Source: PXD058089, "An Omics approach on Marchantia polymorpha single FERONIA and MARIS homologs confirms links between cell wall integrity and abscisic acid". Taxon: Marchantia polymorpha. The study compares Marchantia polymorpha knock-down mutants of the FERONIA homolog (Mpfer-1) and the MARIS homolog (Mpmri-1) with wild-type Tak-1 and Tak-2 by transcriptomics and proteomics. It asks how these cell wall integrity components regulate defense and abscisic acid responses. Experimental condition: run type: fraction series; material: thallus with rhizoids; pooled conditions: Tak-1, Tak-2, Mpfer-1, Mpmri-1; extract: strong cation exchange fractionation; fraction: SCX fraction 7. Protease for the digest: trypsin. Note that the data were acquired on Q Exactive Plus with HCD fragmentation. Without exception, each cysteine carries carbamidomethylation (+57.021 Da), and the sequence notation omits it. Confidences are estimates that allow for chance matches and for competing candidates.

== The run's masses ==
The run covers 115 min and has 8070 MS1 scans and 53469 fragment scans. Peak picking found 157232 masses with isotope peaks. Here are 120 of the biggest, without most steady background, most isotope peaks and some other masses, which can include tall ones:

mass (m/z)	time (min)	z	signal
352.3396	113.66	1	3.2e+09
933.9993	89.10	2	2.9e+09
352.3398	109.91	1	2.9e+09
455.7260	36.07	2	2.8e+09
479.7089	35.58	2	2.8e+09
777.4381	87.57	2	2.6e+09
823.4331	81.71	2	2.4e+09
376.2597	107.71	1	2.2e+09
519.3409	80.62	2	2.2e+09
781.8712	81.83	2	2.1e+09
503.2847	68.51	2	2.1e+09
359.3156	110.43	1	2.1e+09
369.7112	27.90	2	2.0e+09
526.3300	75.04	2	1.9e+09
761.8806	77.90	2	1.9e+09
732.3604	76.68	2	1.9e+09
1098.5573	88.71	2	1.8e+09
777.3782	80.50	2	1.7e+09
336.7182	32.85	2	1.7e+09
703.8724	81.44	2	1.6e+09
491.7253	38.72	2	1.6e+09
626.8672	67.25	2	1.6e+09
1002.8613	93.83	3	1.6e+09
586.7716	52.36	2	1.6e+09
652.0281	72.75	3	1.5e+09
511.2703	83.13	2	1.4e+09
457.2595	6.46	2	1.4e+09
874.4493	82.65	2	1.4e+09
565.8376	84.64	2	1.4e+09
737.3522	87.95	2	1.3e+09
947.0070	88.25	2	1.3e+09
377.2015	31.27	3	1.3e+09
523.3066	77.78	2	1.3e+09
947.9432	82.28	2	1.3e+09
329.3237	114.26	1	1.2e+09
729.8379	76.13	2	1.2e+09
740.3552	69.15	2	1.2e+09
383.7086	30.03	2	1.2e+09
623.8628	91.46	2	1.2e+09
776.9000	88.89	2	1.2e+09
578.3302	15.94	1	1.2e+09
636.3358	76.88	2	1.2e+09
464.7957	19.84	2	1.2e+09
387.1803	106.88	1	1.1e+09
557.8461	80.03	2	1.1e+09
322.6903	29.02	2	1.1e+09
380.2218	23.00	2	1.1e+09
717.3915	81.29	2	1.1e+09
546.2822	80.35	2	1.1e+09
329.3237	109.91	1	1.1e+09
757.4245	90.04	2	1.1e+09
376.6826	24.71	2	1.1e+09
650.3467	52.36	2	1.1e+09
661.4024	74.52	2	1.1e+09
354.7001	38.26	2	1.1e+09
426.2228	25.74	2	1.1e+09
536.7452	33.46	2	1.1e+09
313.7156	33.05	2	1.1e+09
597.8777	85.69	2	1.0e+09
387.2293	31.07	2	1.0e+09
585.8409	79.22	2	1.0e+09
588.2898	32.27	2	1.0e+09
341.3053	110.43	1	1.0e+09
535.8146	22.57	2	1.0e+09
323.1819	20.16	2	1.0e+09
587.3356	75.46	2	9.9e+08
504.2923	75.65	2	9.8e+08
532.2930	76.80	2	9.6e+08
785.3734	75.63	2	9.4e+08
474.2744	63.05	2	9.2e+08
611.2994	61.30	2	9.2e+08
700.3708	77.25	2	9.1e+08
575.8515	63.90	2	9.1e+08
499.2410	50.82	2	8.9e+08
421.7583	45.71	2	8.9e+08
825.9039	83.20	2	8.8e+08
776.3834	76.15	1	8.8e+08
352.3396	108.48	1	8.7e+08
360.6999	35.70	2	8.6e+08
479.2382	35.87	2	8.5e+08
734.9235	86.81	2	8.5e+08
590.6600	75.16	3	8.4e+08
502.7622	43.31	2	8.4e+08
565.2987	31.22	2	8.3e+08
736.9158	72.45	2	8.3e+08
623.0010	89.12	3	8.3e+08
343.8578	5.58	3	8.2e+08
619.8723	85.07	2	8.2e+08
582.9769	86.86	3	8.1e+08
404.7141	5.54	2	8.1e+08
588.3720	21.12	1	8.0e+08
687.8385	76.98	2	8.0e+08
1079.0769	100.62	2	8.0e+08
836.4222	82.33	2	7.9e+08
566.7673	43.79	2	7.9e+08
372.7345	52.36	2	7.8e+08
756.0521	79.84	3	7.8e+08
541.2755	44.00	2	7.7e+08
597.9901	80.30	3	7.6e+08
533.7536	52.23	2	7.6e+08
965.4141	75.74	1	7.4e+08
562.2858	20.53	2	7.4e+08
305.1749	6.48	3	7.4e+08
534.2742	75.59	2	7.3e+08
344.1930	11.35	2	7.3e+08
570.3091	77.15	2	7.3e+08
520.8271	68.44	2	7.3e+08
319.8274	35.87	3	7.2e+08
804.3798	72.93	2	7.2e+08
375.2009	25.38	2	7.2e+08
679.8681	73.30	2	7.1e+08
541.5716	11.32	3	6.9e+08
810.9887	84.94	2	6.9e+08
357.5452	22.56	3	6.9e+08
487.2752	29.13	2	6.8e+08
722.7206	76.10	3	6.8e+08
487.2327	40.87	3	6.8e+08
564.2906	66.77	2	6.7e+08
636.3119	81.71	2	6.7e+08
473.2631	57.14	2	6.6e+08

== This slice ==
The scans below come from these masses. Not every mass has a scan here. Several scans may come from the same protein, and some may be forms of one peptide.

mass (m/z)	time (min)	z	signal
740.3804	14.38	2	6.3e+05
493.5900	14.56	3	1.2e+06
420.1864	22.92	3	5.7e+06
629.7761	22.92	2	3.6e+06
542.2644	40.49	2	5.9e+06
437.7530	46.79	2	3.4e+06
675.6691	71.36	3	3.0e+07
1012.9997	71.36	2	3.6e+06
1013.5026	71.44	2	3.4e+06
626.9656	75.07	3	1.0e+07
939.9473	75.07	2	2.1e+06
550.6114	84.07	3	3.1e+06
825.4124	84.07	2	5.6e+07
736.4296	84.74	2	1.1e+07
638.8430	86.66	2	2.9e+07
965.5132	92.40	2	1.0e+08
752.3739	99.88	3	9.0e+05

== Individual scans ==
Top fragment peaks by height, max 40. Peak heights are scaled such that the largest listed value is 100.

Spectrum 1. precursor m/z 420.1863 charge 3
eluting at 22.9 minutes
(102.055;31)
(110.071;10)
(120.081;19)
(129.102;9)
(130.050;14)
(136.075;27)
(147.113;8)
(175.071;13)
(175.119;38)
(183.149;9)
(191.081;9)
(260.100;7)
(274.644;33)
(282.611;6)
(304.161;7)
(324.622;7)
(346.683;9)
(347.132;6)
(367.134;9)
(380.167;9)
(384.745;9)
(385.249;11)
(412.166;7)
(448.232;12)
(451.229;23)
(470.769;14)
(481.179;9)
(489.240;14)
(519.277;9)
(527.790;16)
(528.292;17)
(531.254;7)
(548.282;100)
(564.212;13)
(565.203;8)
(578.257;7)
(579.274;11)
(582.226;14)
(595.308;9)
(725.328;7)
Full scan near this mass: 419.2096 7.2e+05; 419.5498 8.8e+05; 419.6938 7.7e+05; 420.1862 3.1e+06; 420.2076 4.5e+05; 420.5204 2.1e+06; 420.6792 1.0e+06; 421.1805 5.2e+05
Shortlist:
1. GGHDNTEPFER	firm, 99%
Peak annotations: 175.12 y1 +R | 304.16 y2 +E | 451.23 y3 +F | 548.28 y4 +P | 274.64 y4^2 | 367.13 b4 | 481.18 b5 +N | 582.23 b6 +T | 531.25 y4-NH3 | 564.21 b6-H2O | 565.20 b6-NH3 | 282.61 b6-H2O^2 | 347.13 b7-H2O^2 | 102.06 imm(E) | 110.07 imm(H) | 120.08 imm(F)

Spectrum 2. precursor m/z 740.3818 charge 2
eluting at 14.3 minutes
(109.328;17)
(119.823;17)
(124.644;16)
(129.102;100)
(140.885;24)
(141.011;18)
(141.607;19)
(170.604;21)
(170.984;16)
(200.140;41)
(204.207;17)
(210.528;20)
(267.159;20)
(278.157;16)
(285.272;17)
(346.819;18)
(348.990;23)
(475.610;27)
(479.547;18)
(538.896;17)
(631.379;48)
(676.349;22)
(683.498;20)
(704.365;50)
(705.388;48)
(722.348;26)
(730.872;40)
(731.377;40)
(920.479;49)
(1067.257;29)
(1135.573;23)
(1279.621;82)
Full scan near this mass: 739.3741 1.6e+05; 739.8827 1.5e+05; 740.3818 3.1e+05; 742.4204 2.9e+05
Shortlist:
1. AKGSSQSQASSVVSR selected as M+1	good, 90%
Peak annotations: 705.39 y7 | 920.48 y9 +SQ | 1135.57 y11 +SQ | 1279.62 y13 +GS | 704.37 y14^2 +K | 200.14 b2 +AK | 730.87 p-H2O^2 | 731.38 p-NH3^2

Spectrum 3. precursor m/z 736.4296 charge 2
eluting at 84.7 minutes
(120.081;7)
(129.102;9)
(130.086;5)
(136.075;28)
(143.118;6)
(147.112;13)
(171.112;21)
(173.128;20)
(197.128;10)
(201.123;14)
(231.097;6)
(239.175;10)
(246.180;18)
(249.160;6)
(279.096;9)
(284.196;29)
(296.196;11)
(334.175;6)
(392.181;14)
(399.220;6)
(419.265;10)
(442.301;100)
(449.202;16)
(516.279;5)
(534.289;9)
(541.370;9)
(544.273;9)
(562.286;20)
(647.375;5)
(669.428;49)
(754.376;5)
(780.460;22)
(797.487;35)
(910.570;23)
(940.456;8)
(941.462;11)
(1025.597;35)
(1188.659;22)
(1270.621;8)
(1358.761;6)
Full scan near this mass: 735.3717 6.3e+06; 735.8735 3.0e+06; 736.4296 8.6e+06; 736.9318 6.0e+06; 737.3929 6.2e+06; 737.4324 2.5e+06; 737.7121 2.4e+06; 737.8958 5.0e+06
Shortlist:
1. IGLYDIQGAVPVVK	firm, 99%
Peak annotations: 147.11 y1 +K | 246.18 y2 +V | 442.30 y4 +PV | 541.37 y5 +V | 669.43 y7 +GA | 797.49 y8 +Q | 910.57 y9 +I | 1025.60 y10 +D | 1188.66 y11 +Y | 1358.76 y13 +GL | 171.11 b2 +IG | 284.20 b3 +L | 562.29 b5 +YD | 129.10 y1-H2O | 130.09 y1-NH3 | 780.46 y8-NH3 | 544.27 b5-H2O | 143.12 a2 | 534.29 a5 | 197.13 int. VP | 279.10 int. YD | 296.20 int. VPV | 334.18 int. GLY | 392.18 int. LYD | 449.20 int. GLYD | 136.08 imm(Y)

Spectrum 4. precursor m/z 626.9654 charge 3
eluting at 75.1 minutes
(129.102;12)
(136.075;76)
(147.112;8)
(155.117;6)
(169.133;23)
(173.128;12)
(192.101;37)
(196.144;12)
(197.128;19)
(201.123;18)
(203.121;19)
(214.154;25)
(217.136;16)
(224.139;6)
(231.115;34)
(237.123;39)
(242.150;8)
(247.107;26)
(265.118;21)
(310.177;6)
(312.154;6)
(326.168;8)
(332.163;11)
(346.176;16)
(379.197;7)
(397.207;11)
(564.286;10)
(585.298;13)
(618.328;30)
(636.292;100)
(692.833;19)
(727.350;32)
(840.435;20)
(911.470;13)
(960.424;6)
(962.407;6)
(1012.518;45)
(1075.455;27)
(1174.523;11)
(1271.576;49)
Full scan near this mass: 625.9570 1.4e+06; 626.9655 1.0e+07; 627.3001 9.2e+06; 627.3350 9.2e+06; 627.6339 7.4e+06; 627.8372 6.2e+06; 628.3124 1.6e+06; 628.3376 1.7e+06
Shortlist:
1. YTVMLPVDDDEKYYK	firm, 99%
Peak annotations: 147.11 y1 +K | 310.18 y2 +Y | 237.12 y3^2 +Y | 960.42 y7 | 1075.46 y8 +D | 1174.52 y9 +V | 1271.58 y10 +P | 636.29 y10^2 | 692.83 y11^2 +L | 265.12 b2 +YT | 129.10 y1-H2O | 247.11 b2-H2O | 346.18 b3-H2O | 169.13 int. PV-CO | 173.13 int. TV-CO | 197.13 int. PV | 201.12 int. TV | 203.12 int. VM-CO | 231.12 int. VM | 312.15 int. PVD | 332.16 int. TVM | 136.08 imm(Y)

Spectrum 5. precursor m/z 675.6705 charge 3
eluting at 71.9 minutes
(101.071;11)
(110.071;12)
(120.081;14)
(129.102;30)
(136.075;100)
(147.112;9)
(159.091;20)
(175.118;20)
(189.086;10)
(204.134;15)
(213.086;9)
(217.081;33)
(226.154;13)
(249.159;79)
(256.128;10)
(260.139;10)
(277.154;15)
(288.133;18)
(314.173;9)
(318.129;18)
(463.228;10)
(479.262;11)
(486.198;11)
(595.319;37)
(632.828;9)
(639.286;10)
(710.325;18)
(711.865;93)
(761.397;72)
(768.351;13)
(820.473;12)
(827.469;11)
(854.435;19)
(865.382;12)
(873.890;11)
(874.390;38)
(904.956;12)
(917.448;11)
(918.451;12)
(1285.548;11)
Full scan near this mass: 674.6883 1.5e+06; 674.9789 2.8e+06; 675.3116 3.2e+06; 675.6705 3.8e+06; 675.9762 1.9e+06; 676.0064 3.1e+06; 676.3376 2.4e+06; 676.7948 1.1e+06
Shortlist:
1. TDTWVASIEDSPKPPPER	good, 90%
Peak annotations: 175.12 y1 +R | 595.32 y5 | 820.47 y7 +PK | 632.83 y11^2 | 711.87 y13^2 +AS | 761.40 y14^2 +V | 854.44 y15^2 +W | 904.96 y16^2 +T | 217.08 b2 +TD | 318.13 b3 +T | 486.20 b4-H2O | 189.09 a2 | 226.15 int. PK | 260.14 int. TW-CO | 288.13 int. TW | 159.09 imm(W)

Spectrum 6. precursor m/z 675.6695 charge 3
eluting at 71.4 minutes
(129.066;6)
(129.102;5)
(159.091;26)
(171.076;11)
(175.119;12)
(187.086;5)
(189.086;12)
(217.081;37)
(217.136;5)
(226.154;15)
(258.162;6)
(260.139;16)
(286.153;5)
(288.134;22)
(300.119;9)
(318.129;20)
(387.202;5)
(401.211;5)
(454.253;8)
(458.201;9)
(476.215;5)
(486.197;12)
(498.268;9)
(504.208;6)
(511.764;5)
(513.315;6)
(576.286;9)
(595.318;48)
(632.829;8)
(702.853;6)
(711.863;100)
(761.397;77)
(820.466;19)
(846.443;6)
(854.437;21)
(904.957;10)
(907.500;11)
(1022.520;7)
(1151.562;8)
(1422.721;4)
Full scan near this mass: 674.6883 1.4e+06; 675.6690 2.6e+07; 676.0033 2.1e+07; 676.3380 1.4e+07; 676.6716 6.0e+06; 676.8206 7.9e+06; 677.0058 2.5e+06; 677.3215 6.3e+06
The same precursor as scan 5. The peaks in common include scan 5's y1, y5, y7, y11^2, y13^2, y14^2, y15^2 and y16^2.
Shortlist:
1. TDTWVASIEDSPKPPPER	firm, 99%
Peak annotations: 175.12 y1 +R | 401.21 y3 +PE | 498.27 y4 +P | 595.32 y5 +P | 820.47 y7 +PK | 907.50 y8 +S | 454.25 y8^2 | 1022.52 y9 +D | 511.76 y9^2 | 1151.56 y10 +E | 576.29 y10^2 | 632.83 y11^2 +I | 1422.72 y13 +AS | 711.86 y13^2 | 761.40 y14^2 +V | 854.44 y15^2 +W | 904.96 y16^2 +T | 217.08 b2 +TD | 318.13 b3 +T | 504.21 b4 +W | 286.15 y2-H2O | 702.85 y13-H2O^2 | 300.12 b3-H2O | 486.20 b4-H2O | 189.09 a2 | 476.22 a4 | 226.15 int. PK | 260.14 int. TW-CO | 288.13 int. TW | 387.20 int. TWV | 159.09 imm(W)

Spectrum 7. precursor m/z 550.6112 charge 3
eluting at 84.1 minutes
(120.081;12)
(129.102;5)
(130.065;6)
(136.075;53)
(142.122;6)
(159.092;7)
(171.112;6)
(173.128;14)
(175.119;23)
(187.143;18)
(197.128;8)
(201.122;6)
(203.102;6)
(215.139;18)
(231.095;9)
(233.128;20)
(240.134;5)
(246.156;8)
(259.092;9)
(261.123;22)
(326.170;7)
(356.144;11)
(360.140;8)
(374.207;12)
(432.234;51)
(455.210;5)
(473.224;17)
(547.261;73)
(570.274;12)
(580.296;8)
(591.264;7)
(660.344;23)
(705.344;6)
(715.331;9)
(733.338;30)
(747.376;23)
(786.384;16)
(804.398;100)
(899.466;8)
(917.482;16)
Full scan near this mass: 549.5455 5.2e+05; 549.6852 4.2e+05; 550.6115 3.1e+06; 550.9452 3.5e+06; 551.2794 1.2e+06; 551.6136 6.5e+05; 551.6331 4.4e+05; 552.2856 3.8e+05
Shortlist:
1. LTEEPYLGSIDWAR	firm, 99%
Peak annotations: 175.12 y1 +R | 246.16 y2 +A | 432.23 y3 +W | 547.26 y4 +D | 660.34 y5 +I | 747.38 y6 +S | 804.40 y7 +G | 917.48 y8 +L | 215.14 b2 +LT | 473.22 b4 +EE | 570.27 b5 +P | 733.34 b6 +Y | 786.38 y7-H2O | 899.47 y8-H2O | 580.30 y10-H2O^2 | 197.13 b2-H2O | 326.17 b3-H2O | 455.21 b4-H2O | 715.33 b6-H2O | 187.14 a2 | 705.34 a6 | 171.11 int. LG | 173.13 int. SI-CO | 201.12 int. SI | 203.10 int. TE-CO | 231.10 int. TE | 233.13 int. PY-CO | 259.09 int. EE | 261.12 int. PY | 356.14 int. EEP | 360.14 int. TEE | 374.21 int. PYL | 136.08 imm(Y) | 159.09 imm(W)

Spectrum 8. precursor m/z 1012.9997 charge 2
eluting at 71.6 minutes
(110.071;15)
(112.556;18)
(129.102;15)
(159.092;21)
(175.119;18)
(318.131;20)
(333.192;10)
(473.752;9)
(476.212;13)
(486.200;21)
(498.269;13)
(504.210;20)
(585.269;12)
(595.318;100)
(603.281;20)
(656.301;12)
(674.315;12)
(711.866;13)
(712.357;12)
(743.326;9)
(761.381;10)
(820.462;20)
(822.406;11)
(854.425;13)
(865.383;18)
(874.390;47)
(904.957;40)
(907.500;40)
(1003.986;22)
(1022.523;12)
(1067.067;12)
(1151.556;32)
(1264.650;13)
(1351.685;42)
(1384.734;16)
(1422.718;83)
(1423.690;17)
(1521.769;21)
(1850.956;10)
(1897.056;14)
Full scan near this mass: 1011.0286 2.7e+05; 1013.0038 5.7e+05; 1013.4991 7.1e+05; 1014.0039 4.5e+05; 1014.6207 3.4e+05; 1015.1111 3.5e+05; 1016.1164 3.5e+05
The same neutral mass as scan 6, at another charge and at about the same time. The peaks in common include scan 6's y7, y8, y9, y10, y13, y13^2, y15^2 and y16^2.
Shortlist:
1. TDTWVASIEDSPKPPPER	firm, 99%
Peak annotations: 175.12 y1 +R | 498.27 y4 +PPE | 595.32 y5 +P | 820.46 y7 +PK | 907.50 y8 +S | 1022.52 y9 +D | 1151.56 y10 +E | 1264.65 y11 +I | 1351.69 y12 +S | 1422.72 y13 +A | 711.87 y13^2 | 1521.77 y14 +V | 854.43 y15^2 +W | 904.96 y16^2 +T | 318.13 b3 +TDT | 504.21 b4 +W | 603.28 b5 +V | 674.32 b6 +A | 486.20 b4-H2O | 585.27 b5-H2O | 656.30 b6-H2O | 743.33 b7-H2O | 476.21 a4 | 1003.99 p-H2O^2 | 159.09 imm(W)

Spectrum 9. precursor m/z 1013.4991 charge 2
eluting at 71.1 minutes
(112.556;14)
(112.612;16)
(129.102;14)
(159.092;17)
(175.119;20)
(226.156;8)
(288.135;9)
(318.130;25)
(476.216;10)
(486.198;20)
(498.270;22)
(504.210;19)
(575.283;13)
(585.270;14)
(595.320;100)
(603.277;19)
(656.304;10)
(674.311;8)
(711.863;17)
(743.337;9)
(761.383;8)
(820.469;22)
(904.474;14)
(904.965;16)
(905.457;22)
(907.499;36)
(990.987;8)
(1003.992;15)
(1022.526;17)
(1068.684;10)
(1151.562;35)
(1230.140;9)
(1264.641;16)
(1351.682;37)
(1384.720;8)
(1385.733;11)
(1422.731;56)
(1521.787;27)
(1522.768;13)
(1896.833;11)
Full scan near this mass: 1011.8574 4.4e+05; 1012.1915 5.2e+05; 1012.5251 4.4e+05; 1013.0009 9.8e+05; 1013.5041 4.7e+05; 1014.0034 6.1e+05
Shortlist:
1. TDTWVASIEDSPKPPPER selected as M+1	firm, 99%
Peak annotations: 175.12 y1 +R | 498.27 y4 +PPE | 595.32 y5 +P | 820.47 y7 +PK | 907.50 y8 +S | 1022.53 y9 +D | 1151.56 y10 +E | 1264.64 y11 +I | 1351.68 y12 +S | 1422.73 y13 +A | 711.86 y13^2 | 1521.79 y14 +V | 904.97 y16^2 +TW | 318.13 b3 +TDT | 504.21 b4 +W | 603.28 b5 +V | 674.31 b6 +A | 486.20 b4-H2O | 585.27 b5-H2O | 656.30 b6-H2O | 743.34 b7-H2O | 476.22 a4 | 575.28 a5 | 1003.99 p-H2O^2 | 226.16 int. PK | 288.14 int. TW | 159.09 imm(W)

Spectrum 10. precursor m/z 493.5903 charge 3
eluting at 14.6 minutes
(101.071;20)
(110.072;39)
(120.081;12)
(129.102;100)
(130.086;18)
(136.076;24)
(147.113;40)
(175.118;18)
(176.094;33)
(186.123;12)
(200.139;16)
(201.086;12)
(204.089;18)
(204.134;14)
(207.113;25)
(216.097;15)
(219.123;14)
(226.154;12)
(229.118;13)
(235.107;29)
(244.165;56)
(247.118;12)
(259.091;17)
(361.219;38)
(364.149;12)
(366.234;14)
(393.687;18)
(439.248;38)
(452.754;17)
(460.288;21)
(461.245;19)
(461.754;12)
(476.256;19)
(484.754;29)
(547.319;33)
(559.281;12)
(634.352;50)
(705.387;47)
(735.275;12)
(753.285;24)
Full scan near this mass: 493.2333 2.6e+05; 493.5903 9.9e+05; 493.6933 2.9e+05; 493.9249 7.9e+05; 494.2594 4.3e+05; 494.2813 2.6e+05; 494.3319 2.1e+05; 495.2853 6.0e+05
Shortlist:
1. AKGSSQSQASSVVSR	firm, 99%
Peak annotations: 175.12 y1 +R | 361.22 y3 +VS | 460.29 y4 +V | 547.32 y5 +S | 634.35 y6 +S | 705.39 y7 +A | 200.14 b2 +AK | 559.28 b6 | 120.08 b3-H2O^2 | 207.11 b5-H2O^2 | 101.07 imm(Q)

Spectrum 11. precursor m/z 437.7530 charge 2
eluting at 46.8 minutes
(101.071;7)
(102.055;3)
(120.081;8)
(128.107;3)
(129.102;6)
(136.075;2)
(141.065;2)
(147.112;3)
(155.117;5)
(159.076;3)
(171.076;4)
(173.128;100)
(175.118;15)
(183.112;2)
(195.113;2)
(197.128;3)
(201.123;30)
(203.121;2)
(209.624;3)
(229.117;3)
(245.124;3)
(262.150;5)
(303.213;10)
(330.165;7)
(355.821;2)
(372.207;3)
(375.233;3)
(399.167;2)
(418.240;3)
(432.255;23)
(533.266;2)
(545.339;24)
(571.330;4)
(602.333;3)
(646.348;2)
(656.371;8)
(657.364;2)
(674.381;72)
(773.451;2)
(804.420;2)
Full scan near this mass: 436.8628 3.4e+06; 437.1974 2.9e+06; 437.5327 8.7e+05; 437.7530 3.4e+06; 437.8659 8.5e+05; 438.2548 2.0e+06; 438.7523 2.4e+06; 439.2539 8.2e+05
Shortlist:
1. TVELGLSR	firm, 99%
Peak annotations: 175.12 y1 +R | 262.15 y2 +S | 375.23 y3 +L | 432.26 y4 +G | 545.34 y5 +L | 674.38 y6 +E | 773.45 y7 +V | 201.12 b2 +TV | 330.17 b3 +E | 245.12 y2-NH3 | 656.37 y6-H2O | 183.11 b2-H2O | 173.13 a2 | 229.12 int. VE | 102.06 imm(E)

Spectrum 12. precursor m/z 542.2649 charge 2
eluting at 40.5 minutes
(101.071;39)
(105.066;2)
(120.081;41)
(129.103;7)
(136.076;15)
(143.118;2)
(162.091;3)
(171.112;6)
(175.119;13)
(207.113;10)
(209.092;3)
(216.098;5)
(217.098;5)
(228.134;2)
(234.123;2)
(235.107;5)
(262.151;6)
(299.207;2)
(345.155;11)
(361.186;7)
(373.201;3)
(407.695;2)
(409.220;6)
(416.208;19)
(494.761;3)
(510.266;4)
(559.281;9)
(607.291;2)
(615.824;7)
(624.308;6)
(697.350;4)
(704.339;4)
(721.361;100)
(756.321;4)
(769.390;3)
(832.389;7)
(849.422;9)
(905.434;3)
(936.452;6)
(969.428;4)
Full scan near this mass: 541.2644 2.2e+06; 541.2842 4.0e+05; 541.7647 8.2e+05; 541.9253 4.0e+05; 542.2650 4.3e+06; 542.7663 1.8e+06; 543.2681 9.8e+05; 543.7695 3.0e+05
Shortlist:
1. FSQPNTFSR	firm, 99%
Peak annotations: 175.12 y1 +R | 262.15 y2 +S | 409.22 y3 +F | 510.27 y4 +T | 624.31 y5 +N | 721.36 y6 +P | 361.19 y6^2 | 849.42 y7 +Q | 936.45 y8 +S | 235.11 b2 +FS | 704.34 y6-NH3 | 832.39 y7-NH3 | 416.21 y7-H2O^2 | 217.10 b2-H2O | 345.16 b3-H2O | 207.11 a2 | 216.10 int. SQ | 101.07 imm(Q) | 120.08 imm(F)

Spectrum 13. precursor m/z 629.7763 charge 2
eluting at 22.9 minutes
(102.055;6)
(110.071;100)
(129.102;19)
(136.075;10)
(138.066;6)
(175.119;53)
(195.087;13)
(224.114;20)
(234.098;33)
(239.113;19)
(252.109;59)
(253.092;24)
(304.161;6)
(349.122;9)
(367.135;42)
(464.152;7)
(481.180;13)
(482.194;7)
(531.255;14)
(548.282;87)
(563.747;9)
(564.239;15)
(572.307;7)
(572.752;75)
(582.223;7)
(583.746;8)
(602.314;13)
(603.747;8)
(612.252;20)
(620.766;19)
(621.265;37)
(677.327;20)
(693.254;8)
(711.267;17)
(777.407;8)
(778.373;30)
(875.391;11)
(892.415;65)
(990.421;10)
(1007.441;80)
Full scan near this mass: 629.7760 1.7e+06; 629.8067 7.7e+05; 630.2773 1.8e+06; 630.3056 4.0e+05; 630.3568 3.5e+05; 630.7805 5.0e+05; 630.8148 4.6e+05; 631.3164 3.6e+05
Same neutral mass as scan 1, in a different charge state and at about the same time. Shared peaks include that scan's b4, b5, b6, y1, y2 and y4.
Shortlist:
1. GGHDNTEPFER	firm, 99%
Peak annotations: 175.12 y1 +R | 304.16 y2 +E | 548.28 y4 +PF | 677.33 y5 +E | 778.37 y6 +T | 892.42 y7 +N | 1007.44 y8 +D | 572.75 y9^2 +H | 252.11 b3 +GGH | 367.14 b4 +D | 481.18 b5 +N | 582.22 b6 +T | 711.27 b7 +E | 531.26 y4-NH3 | 875.39 y7-NH3 | 990.42 y8-NH3 | 563.75 y9-H2O^2 | 564.24 y9-NH3^2 | 234.10 b3-H2O | 349.12 b4-H2O | 464.15 b5-NH3 | 693.25 b7-H2O | 224.11 a3 | 620.77 p-H2O^2 | 621.27 p-NH3^2 | 195.09 int. GH | 253.09 int. HD | 102.06 imm(E) | 110.07 imm(H)

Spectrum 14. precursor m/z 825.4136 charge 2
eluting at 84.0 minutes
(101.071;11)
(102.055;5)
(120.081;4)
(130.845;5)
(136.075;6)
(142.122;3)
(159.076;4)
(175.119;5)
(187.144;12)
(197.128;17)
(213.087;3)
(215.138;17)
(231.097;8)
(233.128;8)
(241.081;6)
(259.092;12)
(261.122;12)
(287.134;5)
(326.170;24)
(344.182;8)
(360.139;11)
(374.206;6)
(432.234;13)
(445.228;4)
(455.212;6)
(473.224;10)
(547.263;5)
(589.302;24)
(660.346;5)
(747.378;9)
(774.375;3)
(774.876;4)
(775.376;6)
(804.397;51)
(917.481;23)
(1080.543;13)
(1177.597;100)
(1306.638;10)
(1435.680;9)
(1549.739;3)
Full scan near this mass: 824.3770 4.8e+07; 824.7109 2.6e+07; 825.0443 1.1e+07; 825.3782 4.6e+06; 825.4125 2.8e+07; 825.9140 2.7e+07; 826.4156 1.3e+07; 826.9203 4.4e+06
Same neutral mass as scan 7, at another charge and at about the same time. Shared peaks include that scan's b4, y1, y3, y4, y5, y6, y7 and y8.
Shortlist:
1. LTEEPYLGSIDWAR	firm, 99%
Peak annotations: 175.12 y1 +R | 432.23 y3 +WA | 547.26 y4 +D | 660.35 y5 +I | 747.38 y6 +S | 804.40 y7 +G | 917.48 y8 +L | 1080.54 y9 +Y | 1177.60 y10 +P | 589.30 y10^2 | 1306.64 y11 +E | 1435.68 y12 +E | 215.14 b2 +LT | 344.18 b3 +E | 473.22 b4 +E | 197.13 b2-H2O | 326.17 b3-H2O | 455.21 b4-H2O | 187.14 a2 | 445.23 a4 | 213.09 int. TE-H2O | 231.10 int. TE | 233.13 int. PY-CO | 241.08 int. EE-H2O | 259.09 int. EE | 261.12 int. PY | 360.14 int. TEE | 374.21 int. PYL | 102.06 imm(E) | 136.08 imm(Y)

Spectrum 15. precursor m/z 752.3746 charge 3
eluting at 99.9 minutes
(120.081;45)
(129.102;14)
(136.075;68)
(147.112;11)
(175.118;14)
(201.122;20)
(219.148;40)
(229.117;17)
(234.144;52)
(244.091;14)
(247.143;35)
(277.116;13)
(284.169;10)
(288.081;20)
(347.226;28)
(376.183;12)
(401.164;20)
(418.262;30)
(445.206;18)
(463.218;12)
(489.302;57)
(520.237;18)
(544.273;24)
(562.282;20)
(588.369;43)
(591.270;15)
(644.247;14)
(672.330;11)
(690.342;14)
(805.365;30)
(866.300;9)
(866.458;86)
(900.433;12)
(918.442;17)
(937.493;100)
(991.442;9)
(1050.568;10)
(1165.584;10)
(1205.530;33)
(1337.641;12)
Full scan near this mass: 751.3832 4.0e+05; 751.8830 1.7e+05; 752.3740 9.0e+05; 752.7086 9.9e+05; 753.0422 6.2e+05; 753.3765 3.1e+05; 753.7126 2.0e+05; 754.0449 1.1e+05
Shortlist:
1. VFESVQDLGDDLADYVAALSK	firm, 99%
Peak annotations: 147.11 y1 +K | 234.14 y2 +S | 347.23 y3 +L | 418.26 y4 +A | 489.30 y5 +A | 588.37 y6 +V | 866.46 y8 +DY | 937.49 y9 +A | 1050.57 y10 +L | 1165.58 y11 +D | 1337.64 y13 +GD | 247.14 b2 +VF | 376.18 b3 +E | 463.22 b4 +S | 562.28 b5 +V | 690.34 b6 +Q | 805.37 b7 +D | 918.44 b8 +L | 1205.53 b11 +GDD | 129.10 y1-H2O | 201.12 y4-NH3^2 | 445.21 b4-H2O | 544.27 b5-H2O | 672.33 b6-H2O | 900.43 b8-H2O | 219.15 a2 | 229.12 int. DL | 244.09 int. QD | 277.12 int. FE | 288.08 int. GDD | 401.16 int. DLGD | 120.08 imm(F) | 136.08 imm(Y)

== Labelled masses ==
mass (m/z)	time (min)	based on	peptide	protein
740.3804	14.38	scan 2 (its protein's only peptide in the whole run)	AKGSSQSQASSVVSR selected as M+1	Protein transport protein Sec61 subunit beta (A0A176W182) (rests on one peptide)
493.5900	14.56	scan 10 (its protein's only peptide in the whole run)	AKGSSQSQASSVVSR	Protein transport protein Sec61 subunit beta (A0A176W182) (rests on one peptide)
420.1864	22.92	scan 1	GGHDNTEPFER	Sec23/Sec24 trunk domain-containing protein (A0A176VYY2)
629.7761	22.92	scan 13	GGHDNTEPFER	Sec23/Sec24 trunk domain-containing protein (A0A176VYY2)
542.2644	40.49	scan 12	FSQPNTFSR	Sec23/Sec24 trunk domain-containing protein (A0A176VYY2)
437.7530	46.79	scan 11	TVELGLSR	Sec23/Sec24 trunk domain-containing protein (A0A176VYY2)
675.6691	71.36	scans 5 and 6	TDTWVASIEDSPKPPPER	6-phosphogluconolactonase (A0A176W5F0)
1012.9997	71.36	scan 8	TDTWVASIEDSPKPPPER	6-phosphogluconolactonase (A0A176W5F0)
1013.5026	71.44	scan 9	TDTWVASIEDSPKPPPER selected as M+1	6-phosphogluconolactonase (A0A176W5F0)
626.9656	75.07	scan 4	YTVMLPVDDDEKYYK	Sec23/Sec24 trunk domain-containing protein (A0A176VYY2)
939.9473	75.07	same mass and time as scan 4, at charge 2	YTVMLPVDDDEKYYK	Sec23/Sec24 trunk domain-containing protein (A0A176VYY2)
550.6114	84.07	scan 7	LTEEPYLGSIDWAR	6-phosphogluconolactonase (A0A176W5F0)
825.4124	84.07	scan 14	LTEEPYLGSIDWAR	6-phosphogluconolactonase (A0A176W5F0)
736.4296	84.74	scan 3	IGLYDIQGAVPVVK	Sec23/Sec24 trunk domain-containing protein (A0A176VYY2)
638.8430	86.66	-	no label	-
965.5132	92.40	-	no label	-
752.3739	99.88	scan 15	VFESVQDLGDDLADYVAALSK	6-phosphogluconolactonase (A0A176W5F0)

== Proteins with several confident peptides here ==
- Scans 1, 3, 4, 11, 12 and 13: 5 peptides of Sec23/Sec24 trunk domain-containing protein (AXG93_4601s1180, A0A176VYY2). These scans cover residues 168-181, 452-466, 494-501, 559-567 and 710-720 of its 755 residues.
- Scans 5, 6, 7, 8, 9, 14 and 15: 3 peptides of 6-phosphogluconolactonase (AXG93_1881s1220, A0A176W5F0). These scans cover residues 93-113, 138-151 and 255-272 of its 336 residues.